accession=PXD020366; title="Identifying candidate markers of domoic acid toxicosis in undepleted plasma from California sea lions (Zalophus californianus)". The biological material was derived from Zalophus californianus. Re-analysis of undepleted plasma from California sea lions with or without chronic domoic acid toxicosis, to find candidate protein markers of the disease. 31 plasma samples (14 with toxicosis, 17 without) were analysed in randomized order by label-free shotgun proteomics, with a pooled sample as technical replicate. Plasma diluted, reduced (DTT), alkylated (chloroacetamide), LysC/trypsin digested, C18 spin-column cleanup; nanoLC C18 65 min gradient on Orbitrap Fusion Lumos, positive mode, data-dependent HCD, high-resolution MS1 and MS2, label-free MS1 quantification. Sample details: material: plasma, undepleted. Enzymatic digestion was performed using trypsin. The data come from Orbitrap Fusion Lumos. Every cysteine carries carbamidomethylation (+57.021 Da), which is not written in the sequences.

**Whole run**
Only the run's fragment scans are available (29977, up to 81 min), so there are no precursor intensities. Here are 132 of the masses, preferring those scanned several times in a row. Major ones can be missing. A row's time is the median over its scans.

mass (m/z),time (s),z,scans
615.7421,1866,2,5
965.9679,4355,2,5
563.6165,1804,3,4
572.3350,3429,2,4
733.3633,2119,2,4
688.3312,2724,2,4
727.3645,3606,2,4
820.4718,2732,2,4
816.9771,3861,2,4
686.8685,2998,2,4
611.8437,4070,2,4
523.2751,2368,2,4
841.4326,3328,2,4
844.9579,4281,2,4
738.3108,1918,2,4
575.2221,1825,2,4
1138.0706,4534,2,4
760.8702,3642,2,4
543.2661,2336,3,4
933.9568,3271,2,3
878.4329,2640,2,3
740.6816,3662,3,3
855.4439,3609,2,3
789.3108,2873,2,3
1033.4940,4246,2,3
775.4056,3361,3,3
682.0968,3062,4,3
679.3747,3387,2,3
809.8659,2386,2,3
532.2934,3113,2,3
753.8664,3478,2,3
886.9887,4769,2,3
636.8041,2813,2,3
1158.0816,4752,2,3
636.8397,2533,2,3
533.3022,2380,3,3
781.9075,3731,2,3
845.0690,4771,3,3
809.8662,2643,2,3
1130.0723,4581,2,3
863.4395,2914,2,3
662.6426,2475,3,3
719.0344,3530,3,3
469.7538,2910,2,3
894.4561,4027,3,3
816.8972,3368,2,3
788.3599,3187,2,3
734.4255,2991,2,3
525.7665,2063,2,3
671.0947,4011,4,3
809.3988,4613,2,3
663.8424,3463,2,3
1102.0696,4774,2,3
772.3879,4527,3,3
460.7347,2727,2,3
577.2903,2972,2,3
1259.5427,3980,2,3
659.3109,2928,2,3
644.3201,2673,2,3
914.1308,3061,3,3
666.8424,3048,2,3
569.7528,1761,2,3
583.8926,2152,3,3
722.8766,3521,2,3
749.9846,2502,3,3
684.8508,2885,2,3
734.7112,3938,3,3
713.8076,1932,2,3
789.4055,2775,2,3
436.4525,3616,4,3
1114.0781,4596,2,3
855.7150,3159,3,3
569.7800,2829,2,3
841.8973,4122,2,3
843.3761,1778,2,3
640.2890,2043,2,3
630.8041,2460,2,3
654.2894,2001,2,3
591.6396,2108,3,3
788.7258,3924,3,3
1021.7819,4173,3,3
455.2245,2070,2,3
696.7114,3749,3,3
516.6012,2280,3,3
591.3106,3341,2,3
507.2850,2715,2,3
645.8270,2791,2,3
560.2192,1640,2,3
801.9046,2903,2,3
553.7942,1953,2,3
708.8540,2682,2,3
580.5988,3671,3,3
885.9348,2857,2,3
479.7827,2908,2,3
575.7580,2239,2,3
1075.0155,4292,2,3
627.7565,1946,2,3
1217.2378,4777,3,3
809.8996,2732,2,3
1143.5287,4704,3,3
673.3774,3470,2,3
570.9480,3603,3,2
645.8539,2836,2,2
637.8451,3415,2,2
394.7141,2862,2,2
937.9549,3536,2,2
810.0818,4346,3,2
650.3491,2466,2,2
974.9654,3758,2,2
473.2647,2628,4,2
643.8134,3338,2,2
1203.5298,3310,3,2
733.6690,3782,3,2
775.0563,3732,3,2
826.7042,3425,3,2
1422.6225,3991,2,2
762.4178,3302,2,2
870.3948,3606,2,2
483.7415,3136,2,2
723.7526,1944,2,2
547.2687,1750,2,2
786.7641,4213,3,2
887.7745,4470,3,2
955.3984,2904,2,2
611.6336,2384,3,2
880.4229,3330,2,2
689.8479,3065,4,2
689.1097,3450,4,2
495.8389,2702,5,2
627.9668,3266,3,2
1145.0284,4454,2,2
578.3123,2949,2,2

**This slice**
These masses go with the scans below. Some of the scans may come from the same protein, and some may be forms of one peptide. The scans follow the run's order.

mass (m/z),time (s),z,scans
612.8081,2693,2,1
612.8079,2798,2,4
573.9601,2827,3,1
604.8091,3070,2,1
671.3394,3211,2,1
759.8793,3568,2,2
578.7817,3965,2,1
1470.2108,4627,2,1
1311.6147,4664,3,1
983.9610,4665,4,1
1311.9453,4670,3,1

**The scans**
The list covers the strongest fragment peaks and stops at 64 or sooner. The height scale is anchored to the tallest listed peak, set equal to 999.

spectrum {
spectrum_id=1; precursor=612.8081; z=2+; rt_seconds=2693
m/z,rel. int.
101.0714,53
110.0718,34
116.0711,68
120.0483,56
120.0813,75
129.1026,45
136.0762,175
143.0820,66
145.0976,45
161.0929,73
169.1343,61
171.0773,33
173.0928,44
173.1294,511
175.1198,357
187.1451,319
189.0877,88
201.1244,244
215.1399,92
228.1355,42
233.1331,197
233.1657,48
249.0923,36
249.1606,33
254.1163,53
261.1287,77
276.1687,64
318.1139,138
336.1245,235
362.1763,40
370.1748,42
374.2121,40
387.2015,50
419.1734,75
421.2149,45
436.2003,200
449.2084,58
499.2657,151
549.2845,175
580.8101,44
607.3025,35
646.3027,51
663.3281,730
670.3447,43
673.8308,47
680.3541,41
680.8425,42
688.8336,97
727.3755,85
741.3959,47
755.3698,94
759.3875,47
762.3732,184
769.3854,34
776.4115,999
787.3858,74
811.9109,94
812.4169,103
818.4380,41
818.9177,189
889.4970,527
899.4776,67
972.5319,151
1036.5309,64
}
Likeliest peptide: STM(+15.99)ILNICTR, almost certain
Fragment annotation:
y1	175.1198
y2	276.1687
y3	436.2003
y4	549.2845
y5	663.3281
y6	776.4115
y7	889.4970
y8	1036.5309
b2	189.0877
b3	336.1245
b4	449.2084
y3-NH3	419.1734
y5-NH3	646.3027
y6-NH3	759.3875
y8-CH4SO	972.5319
b2-H2O	171.0773
b3-H2O	318.1139
a2	161.0929
a4	421.2149
precursor-CH4SO²⁺	580.8101
LN internal	228.1355
M(+15.99)I-CO internal	233.1331
TM(+15.99) internal	249.0923
M(+15.99)I internal	261.1287
TM(+15.99)I internal	362.1763
M(+15.99)IL internal	374.2121

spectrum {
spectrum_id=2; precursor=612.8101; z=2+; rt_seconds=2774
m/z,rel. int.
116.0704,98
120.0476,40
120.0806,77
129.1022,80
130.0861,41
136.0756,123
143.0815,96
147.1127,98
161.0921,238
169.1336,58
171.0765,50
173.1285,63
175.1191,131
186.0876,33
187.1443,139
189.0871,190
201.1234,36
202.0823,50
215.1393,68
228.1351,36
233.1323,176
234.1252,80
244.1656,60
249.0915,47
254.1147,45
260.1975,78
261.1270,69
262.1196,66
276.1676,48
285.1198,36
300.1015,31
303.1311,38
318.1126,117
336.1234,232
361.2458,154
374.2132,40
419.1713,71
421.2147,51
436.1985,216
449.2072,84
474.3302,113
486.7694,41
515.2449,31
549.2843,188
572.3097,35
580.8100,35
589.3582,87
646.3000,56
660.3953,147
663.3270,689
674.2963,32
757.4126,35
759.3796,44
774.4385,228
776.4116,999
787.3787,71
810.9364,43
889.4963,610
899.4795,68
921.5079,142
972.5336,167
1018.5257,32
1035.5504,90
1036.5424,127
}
Same precursor as scan 1. Shared peaks include scan 1's b4, y1, y2, y3, y4, y5, y6 and y7.
Likeliest peptide: STM(+15.99)ILNICTR, almost certain
Fragment annotation:
y1	175.1191
y2	276.1676
y3	436.1985
y4	549.2843
y5	663.3270
y6	776.4116
y7	889.4963
b2	189.0871
b3	336.1234
b4	449.2072
y3-NH3	419.1713
y5-NH3	646.3000
y6-NH3	759.3796
y8-CH4SO	972.5336
y8-H2O	1018.5257
b2-H2O	171.0765
b3-H2O	318.1126
a2	161.0921
a4	421.2147
precursor-CH4SO²⁺	580.8100
LN internal	228.1351
M(+15.99)I-CO internal	233.1323
TM(+15.99) internal	249.0915
M(+15.99)I internal	261.1270
M(+15.99)IL internal	374.2132

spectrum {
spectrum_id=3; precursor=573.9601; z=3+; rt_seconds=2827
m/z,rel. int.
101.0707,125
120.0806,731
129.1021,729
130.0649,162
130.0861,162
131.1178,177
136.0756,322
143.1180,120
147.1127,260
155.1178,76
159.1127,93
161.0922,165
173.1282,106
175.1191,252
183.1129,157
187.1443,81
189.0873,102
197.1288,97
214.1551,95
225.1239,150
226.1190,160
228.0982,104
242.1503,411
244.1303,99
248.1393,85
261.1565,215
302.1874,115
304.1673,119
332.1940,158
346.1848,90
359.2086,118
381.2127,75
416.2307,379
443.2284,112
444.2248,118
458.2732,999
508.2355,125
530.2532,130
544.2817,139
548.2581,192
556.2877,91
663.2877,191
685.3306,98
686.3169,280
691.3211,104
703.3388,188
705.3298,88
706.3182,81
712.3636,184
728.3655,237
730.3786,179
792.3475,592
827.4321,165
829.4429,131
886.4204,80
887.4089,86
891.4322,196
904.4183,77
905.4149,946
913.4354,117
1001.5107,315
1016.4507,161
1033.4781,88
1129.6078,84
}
Likeliest peptide: GKGEGTLSVVTM(+15.99)YYAK, almost certain
Fragment annotation:
y1	147.1127
y3	381.2127
y4	544.2817
y5	691.3211
y6	792.3475
y7	891.4322
b6	530.2532
b8	730.3786
b9	829.4429
y1-H2O	129.1021
y1-NH3	130.0861
y6-CH4SO	728.3655
y7-CH4SO	827.4321
b3-NH3	226.1190
b8-H2O	712.3636
Imm-Y	136.0756

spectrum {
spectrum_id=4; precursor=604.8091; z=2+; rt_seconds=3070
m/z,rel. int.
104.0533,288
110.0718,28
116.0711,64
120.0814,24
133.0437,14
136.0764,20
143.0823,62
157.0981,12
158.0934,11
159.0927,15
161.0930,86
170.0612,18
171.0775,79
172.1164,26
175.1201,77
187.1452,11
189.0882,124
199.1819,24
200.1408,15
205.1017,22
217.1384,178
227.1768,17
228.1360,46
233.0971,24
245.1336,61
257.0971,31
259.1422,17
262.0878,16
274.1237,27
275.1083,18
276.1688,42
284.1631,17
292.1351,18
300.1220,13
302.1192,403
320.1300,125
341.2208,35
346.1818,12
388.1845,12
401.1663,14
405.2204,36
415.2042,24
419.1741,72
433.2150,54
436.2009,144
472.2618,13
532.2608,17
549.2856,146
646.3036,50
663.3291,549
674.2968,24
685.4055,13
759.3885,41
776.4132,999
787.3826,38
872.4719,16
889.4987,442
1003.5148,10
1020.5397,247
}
Relative to scan 1, this peptide measures about 16.00 Da lighter. Shared peaks include that scan's b2, y1, y2, y3, y4, y5, y6 and y7. Moved by the same mass: that scan's b3 to 320.1300, b4 to 433.2150, y8 to 1020.5397.
Likeliest peptide: STMILNICTR, almost certain
Fragment annotation:
y1	175.1201
y2	276.1688
y3	436.2009
y4	549.2856
y5	663.3291
y6	776.4132
y7	889.4987
y8	1020.5397
b2	189.0882
b3	320.1300
b4	433.2150
y1-NH3	158.0934
y2-NH3	259.1422
y3-NH3	419.1741
y4-NH3	532.2608
y5-NH3	646.3036
y6-NH3	759.3885
y7-NH3	872.4719
y8-NH3	1003.5148
b2-H2O	171.0775
b3-H2O	302.1192
b4-H2O	415.2042
a2	161.0930
a3	292.1351
a4	405.2204
IL-CO internal	199.1819
LN-CO internal	200.1408
TM-CO internal	205.1017
MI-CO internal	217.1384
IL internal	227.1768
LN internal	228.1360
TM internal	233.0971
MI internal	245.1336
CT internal	262.0878
IC internal	274.1237
ILN internal	341.2208
TMI internal	346.1818
MILN internal	472.2618
Imm-M	104.0533
Imm-C(cam)	133.0437

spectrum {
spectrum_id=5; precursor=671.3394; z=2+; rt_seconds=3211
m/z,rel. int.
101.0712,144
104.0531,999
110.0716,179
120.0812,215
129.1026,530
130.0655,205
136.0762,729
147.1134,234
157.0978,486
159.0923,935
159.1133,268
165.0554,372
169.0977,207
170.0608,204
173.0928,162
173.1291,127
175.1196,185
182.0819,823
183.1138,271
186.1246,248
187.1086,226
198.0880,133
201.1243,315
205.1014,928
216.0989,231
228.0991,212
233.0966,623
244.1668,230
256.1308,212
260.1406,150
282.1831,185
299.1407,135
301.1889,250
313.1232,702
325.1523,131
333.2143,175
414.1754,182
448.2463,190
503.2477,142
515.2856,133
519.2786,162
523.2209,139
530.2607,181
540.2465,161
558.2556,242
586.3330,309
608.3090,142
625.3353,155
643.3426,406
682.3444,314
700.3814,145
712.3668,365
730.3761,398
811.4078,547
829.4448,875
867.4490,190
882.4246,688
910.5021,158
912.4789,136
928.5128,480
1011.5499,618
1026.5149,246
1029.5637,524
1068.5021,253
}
Compared with scan 3, this peptide measures about 378.19 Da lighter. Recurring here: scan 3's b6, b8 and b9. Moved by the same mass: that scan's y5 to 313.1232 (y2 here).
Likeliest peptide: GKGEGTLSVVTMY, almost certain
Fragment annotation:
y1	182.0819
y2	313.1232
y3	414.1754
b2	186.1246
b6	530.2607
b7	643.3426
b8	730.3761
b9	829.4448
b10	928.5128
b11	1029.5637
b11²⁺	515.2856
b2-NH3	169.0977
b7-H2O	625.3353
b8-H2O	712.3668
b10-H2O	910.5021
b11-H2O	1011.5499
Imm-M	104.0531
Imm-Y	136.0762

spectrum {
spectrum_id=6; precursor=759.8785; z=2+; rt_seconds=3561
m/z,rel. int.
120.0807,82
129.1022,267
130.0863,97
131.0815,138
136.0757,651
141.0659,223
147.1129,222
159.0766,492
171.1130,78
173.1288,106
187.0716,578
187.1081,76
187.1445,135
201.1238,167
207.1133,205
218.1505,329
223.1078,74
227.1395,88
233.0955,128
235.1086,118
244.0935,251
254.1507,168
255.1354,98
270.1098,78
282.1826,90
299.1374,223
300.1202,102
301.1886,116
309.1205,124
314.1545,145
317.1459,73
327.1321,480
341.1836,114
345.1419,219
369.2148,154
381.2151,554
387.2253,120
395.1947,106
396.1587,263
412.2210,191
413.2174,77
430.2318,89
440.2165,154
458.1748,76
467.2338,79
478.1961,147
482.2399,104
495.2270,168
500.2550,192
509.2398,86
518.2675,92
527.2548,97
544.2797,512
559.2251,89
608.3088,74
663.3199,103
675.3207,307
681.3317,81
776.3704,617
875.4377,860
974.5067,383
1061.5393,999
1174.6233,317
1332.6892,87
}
Relative to scan 3, the neutral mass is about 201.12 Da lighter. Recurring here: that scan's y1, y3 and y4.
Likeliest peptide: GEGTLSVVTMYYAK, almost certain
Fragment annotation:
y1	147.1129
y2	218.1505
y3	381.2151
y4	544.2797
y5	675.3207
y6	776.3704
y7	875.4377
y8	974.5067
y9	1061.5393
y10	1174.6233
y12	1332.6892
b2	187.0716
b3	244.0935
b4	345.1419
y1-H2O	129.1022
y1-NH3	130.0863
y2-NH3	201.1238
b4-H2O	327.1321
b5-H2O	440.2165
a2	159.0766
a4	317.1459
SV internal	187.1081
YA-CO internal	207.1133
TM internal	233.0955
YA internal	235.1086
SVVT internal	387.2253
TMY internal	396.1587
MYY internal	458.1748
VTMY internal	495.2270
TMYY internal	559.2251
Imm-Y	136.0757

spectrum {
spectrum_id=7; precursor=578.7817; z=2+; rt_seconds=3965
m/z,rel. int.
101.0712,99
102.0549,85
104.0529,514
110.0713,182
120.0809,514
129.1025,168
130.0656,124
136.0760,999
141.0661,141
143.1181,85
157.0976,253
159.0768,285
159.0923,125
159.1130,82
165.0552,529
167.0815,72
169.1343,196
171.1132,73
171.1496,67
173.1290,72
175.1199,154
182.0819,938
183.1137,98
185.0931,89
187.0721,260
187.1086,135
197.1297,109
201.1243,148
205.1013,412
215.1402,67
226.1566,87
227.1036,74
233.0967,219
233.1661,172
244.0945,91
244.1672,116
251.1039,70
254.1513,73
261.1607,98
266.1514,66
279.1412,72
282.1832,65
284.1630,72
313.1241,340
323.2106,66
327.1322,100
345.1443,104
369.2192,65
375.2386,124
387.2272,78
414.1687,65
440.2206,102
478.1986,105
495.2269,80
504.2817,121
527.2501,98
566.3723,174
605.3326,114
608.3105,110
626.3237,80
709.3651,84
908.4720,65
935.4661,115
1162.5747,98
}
Compared with scan 5, this peptide measures about 185.12 Da lighter. The peaks in common include scan 5's y1, y2 and y3. Shifted by that mass: that scan's b6 to 345.1443 (b4 here).
Likeliest peptide: GEGTLSVVTMY, almost certain
Fragment annotation:
y1	182.0819
y2	313.1241
y3	414.1687
b2	187.0721
b3	244.0945
b4	345.1443
y4-H2O	495.2269
b4-H2O	327.1322
b5-H2O	440.2206
b6-H2O	527.2501
b7-H2O	626.3237
a2	159.0768
SVVT internal	387.2272
Imm-E	102.0549
Imm-M	104.0529
Imm-Y	136.0760

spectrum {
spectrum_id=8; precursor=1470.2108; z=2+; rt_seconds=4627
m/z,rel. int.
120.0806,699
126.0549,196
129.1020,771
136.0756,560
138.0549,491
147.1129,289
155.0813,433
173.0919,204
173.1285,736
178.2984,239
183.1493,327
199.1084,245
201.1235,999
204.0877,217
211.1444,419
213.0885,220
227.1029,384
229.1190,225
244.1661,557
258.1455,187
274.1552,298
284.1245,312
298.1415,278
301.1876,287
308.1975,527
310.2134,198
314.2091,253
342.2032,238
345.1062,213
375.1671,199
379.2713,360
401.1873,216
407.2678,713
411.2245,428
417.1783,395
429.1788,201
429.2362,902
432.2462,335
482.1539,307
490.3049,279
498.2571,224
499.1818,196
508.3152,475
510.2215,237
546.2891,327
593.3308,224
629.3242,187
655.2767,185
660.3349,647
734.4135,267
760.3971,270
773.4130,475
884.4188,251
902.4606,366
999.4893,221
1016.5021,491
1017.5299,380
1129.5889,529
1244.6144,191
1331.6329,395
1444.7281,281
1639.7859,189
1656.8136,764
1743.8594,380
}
Likeliest peptide: SILDISMMTGFSPDLSDLNELNNGVEK, almost certain
Fragment annotation:
y1	147.1129
y4	432.2462
y5	546.2891
y6	660.3349
y7	773.4130
y8	902.4606
y9	1016.5021
y10	1129.5889
y11	1244.6144
y12	1331.6329
y13	1444.7281
y15	1656.8136
y16	1743.8594
b2	201.1235
b3	314.2091
b4	429.2362
b7	760.3971
y1-H2O	129.1020
y2-H2O	258.1455
y15-NH3	1639.7859
b4-H2O	411.2245
a2	173.1285
PD internal	213.0885
LD internal	229.1190
ILD internal	342.2032
Imm-F	120.0806

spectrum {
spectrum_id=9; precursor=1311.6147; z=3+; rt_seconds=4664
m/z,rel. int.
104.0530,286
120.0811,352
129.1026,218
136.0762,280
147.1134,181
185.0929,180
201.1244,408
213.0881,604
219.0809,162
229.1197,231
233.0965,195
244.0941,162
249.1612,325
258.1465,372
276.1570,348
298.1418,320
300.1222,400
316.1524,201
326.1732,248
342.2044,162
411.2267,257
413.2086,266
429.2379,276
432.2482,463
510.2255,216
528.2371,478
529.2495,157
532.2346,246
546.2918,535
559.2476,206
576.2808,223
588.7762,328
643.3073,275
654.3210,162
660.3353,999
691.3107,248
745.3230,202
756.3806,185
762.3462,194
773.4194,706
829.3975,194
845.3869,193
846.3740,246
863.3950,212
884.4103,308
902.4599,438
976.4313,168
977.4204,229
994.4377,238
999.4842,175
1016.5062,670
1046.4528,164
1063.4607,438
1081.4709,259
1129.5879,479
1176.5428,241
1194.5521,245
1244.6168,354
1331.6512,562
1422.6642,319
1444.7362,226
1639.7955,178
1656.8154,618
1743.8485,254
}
Compared with scan 8, the neutral mass is about 993.42 Da heavier. Shared peaks include scan 8's y8, y9, y10, y11, y12, y13, y15 and y16. Moved by the same mass: scan 8's b2 to 1194.5521 (b11 here), b4 to 1422.6642 (b13 here).
Likeliest peptide: YLGNQDATMSILDISMMTGFSPDLSDLNELNNGVEK, almost certain
Fragment annotation:
y1	147.1134
y2	276.1570
y4	432.2482
y5	546.2918
y6	660.3353
y7	773.4194
y8	902.4599
y9	1016.5062
y10	1129.5879
y11	1244.6168
y12	1331.6512
y13	1444.7362
y15	1656.8154
y16	1743.8485
b5	576.2808
b6	691.3107
b7	762.3462
b8	863.3950
b9	994.4377
b10	1081.4709
b11	1194.5521
b13	1422.6642
y1-H2O	129.1026
y2-H2O	258.1465
y6-NH3	643.3073
y9-NH3	999.4842
y15-NH3	1639.7955
b7-NH3	745.3230
b8-H2O	845.3869
b8-NH3	846.3740
b9-H2O	976.4313
b10-H2O	1063.4607
b11-H2O	1176.5428
a2	249.1612
SP internal	185.0929
SI internal	201.1244
PD internal	213.0881
MS internal	219.0809
LD internal	229.1197
TM internal	233.0965
QD internal	244.0941
DIS-H2O internal	298.1418
SPD internal	300.1222
DIS internal	316.1524
PDL internal	326.1732
ILD internal	342.2044
SPDL internal	413.2086
SILD internal	429.2379
PDLSD internal	528.2371
Imm-M	104.0530
Imm-F	120.0811
Imm-Y	136.0762

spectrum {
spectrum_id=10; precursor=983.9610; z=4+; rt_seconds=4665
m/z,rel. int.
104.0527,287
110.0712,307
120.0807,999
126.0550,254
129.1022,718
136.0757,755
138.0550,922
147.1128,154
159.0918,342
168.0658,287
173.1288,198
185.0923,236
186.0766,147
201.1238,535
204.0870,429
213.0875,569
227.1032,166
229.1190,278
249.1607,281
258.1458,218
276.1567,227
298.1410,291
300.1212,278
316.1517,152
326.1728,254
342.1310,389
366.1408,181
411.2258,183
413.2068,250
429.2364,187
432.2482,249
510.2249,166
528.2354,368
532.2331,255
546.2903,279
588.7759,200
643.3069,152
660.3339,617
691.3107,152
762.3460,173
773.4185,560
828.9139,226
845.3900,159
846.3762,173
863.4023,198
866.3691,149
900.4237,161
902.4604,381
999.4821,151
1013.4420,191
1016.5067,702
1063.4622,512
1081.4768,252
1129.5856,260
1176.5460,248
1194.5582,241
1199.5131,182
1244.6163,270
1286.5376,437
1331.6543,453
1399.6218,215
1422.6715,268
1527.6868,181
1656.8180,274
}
Same neutral mass as scan 9, in a different charge state and at about the same time. Recurring here: scan 9's y6, y7, y8, y9, y10, y11, y12 and y15.
Likeliest peptide: YLGNQDATMSILDISMMTGFSPDLSDLNELNNGVEK, almost certain
Fragment annotation:
y1	147.1128
y2	276.1567
y4	432.2482
y5	546.2903
y6	660.3339
y7	773.4185
y8	902.4604
y9	1016.5067
y10	1129.5856
y11	1244.6163
y12	1331.6543
y15	1656.8180
y15²⁺	828.9139
b6	691.3107
b7	762.3460
b8	863.4023
b10	1081.4768
b11	1194.5582
b13	1422.6715
y1-H2O	129.1022
y2-H2O	258.1458
y6-NH3	643.3069
y9-NH3	999.4821
b8-H2O	845.3900
b8-NH3	846.3762
b10-H2O	1063.4622
b11-H2O	1176.5460
a2	249.1607
SI-CO internal	173.1288
SP internal	185.0923
SI internal	201.1238
PD internal	213.0875
LD internal	229.1190
DIS-H2O internal	298.1410
SPD internal	300.1212
DIS internal	316.1517
PDL internal	326.1728
SPDL internal	413.2068
SILD internal	429.2364
PDLSD internal	528.2354
Imm-M	104.0527
Imm-F	120.0807
Imm-Y	136.0757

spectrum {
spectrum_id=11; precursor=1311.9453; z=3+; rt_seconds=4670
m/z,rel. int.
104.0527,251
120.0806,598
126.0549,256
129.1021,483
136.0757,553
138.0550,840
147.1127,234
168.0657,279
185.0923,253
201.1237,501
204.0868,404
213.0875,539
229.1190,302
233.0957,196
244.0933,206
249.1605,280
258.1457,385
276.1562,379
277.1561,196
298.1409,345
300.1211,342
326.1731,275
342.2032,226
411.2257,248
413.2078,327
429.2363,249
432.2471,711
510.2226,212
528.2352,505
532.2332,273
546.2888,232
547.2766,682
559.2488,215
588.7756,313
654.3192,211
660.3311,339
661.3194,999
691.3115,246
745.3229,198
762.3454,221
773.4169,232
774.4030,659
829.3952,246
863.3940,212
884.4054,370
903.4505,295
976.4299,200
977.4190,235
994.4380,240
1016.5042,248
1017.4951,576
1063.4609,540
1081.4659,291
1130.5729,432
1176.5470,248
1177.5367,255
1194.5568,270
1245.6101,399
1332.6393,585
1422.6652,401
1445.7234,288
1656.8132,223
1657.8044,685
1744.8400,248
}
Against scan 9, this peptide measures about 0.99 Da heavier. The peaks in common include that scan's b8, b9, b10, b11, b13, y1, y2 and y4. Moved by the same mass: scan 9's y5 to 547.2766, y6 to 661.3194, y7 to 774.4030, y8 to 903.4505, y9 to 1017.4951.
Likeliest peptide: YLGNQDATMSILDISMMTGFSPDLSDLNELNN(+0.98)GVEK, highly likely / YLGNQDATMSILDISMMTGFSPDLSDLNELN(+0.98)NGVEK, less likely
Fragment annotation (top candidate):
y1	147.1127
y2	276.1562
y4	432.2471
y5	547.2766
y6	661.3194
y7	774.4030
y8	903.4505
y9	1017.4951
y10	1130.5729
y11	1245.6101
y12	1332.6393
y13	1445.7234
y15	1657.8044
y15²⁺	829.3952
y16	1744.8400
b2	277.1561
b6	691.3115
b7	762.3454
b8	863.3940
b9	994.4380
b10	1081.4659
b11	1194.5568
b13	1422.6652
y1-H2O	129.1021
y2-H2O	258.1457
b5-NH3	559.2488
b7-NH3	745.3229
b9-H2O	976.4299
b9-NH3	977.4190
b10-H2O	1063.4609
b11-H2O	1176.5470
b11-NH3	1177.5367
a2	249.1605
SP internal	185.0923
SI internal	201.1237
PD internal	213.0875
LD internal	229.1190
TM internal	233.0957
QD internal	244.0933
SPD internal	300.1211
PDL internal	326.1731
ILD internal	342.2032
SPDL internal	413.2078
SILD internal	429.2363
PDLSD internal	528.2352
Imm-M	104.0527
Imm-F	120.0806
Imm-Y	136.0757

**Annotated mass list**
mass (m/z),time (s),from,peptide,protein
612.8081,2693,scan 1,STM(+15.99)ILNICTR,Complement C3 (A0A6J2C6Z1)
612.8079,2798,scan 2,STM(+15.99)ILNICTR,Complement C3 (A0A6J2C6Z1)
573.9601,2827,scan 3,GKGEGTLSVVTM(+15.99)YYAK,Complement C3 (A0A6J2C6Z1)
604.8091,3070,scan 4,STMILNICTR,Complement C3 (A0A6J2C6Z1)
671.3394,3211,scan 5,GKGEGTLSVVTMY,Complement C3 (A0A6J2C6Z1)
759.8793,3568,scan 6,GEGTLSVVTMYYAK,Complement C3 (A0A6J2C6Z1)
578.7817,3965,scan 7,GEGTLSVVTMY,Complement C3 (A0A6J2C6Z1)
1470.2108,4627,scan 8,SILDISMMTGFSPDLSDLNELNNGVEK,Complement C3 (A0A6J2C6Z1)
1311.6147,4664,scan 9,YLGNQDATMSILDISMMTGFSPDLSDLNELNNGVEK,Complement C3 (A0A6J2C6Z1)
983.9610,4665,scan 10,YLGNQDATMSILDISMMTGFSPDLSDLNELNNGVEK,Complement C3 (A0A6J2C6Z1)
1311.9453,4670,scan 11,YLGNQDATMSILDISMMTGFSPDLSDLNELNN(+0.98)GVEK (site uncertain),Complement C3 (A0A6J2C6Z1)

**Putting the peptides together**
- Scans 1, 2, 3, 4, 5, 6, 7, 8, 9, 10 and 11: 7 peptides of Complement C3 (C3, A0A6J2C6Z1). These scans cover residues 1335-1350 and 1381-1426 of its 1661 residues.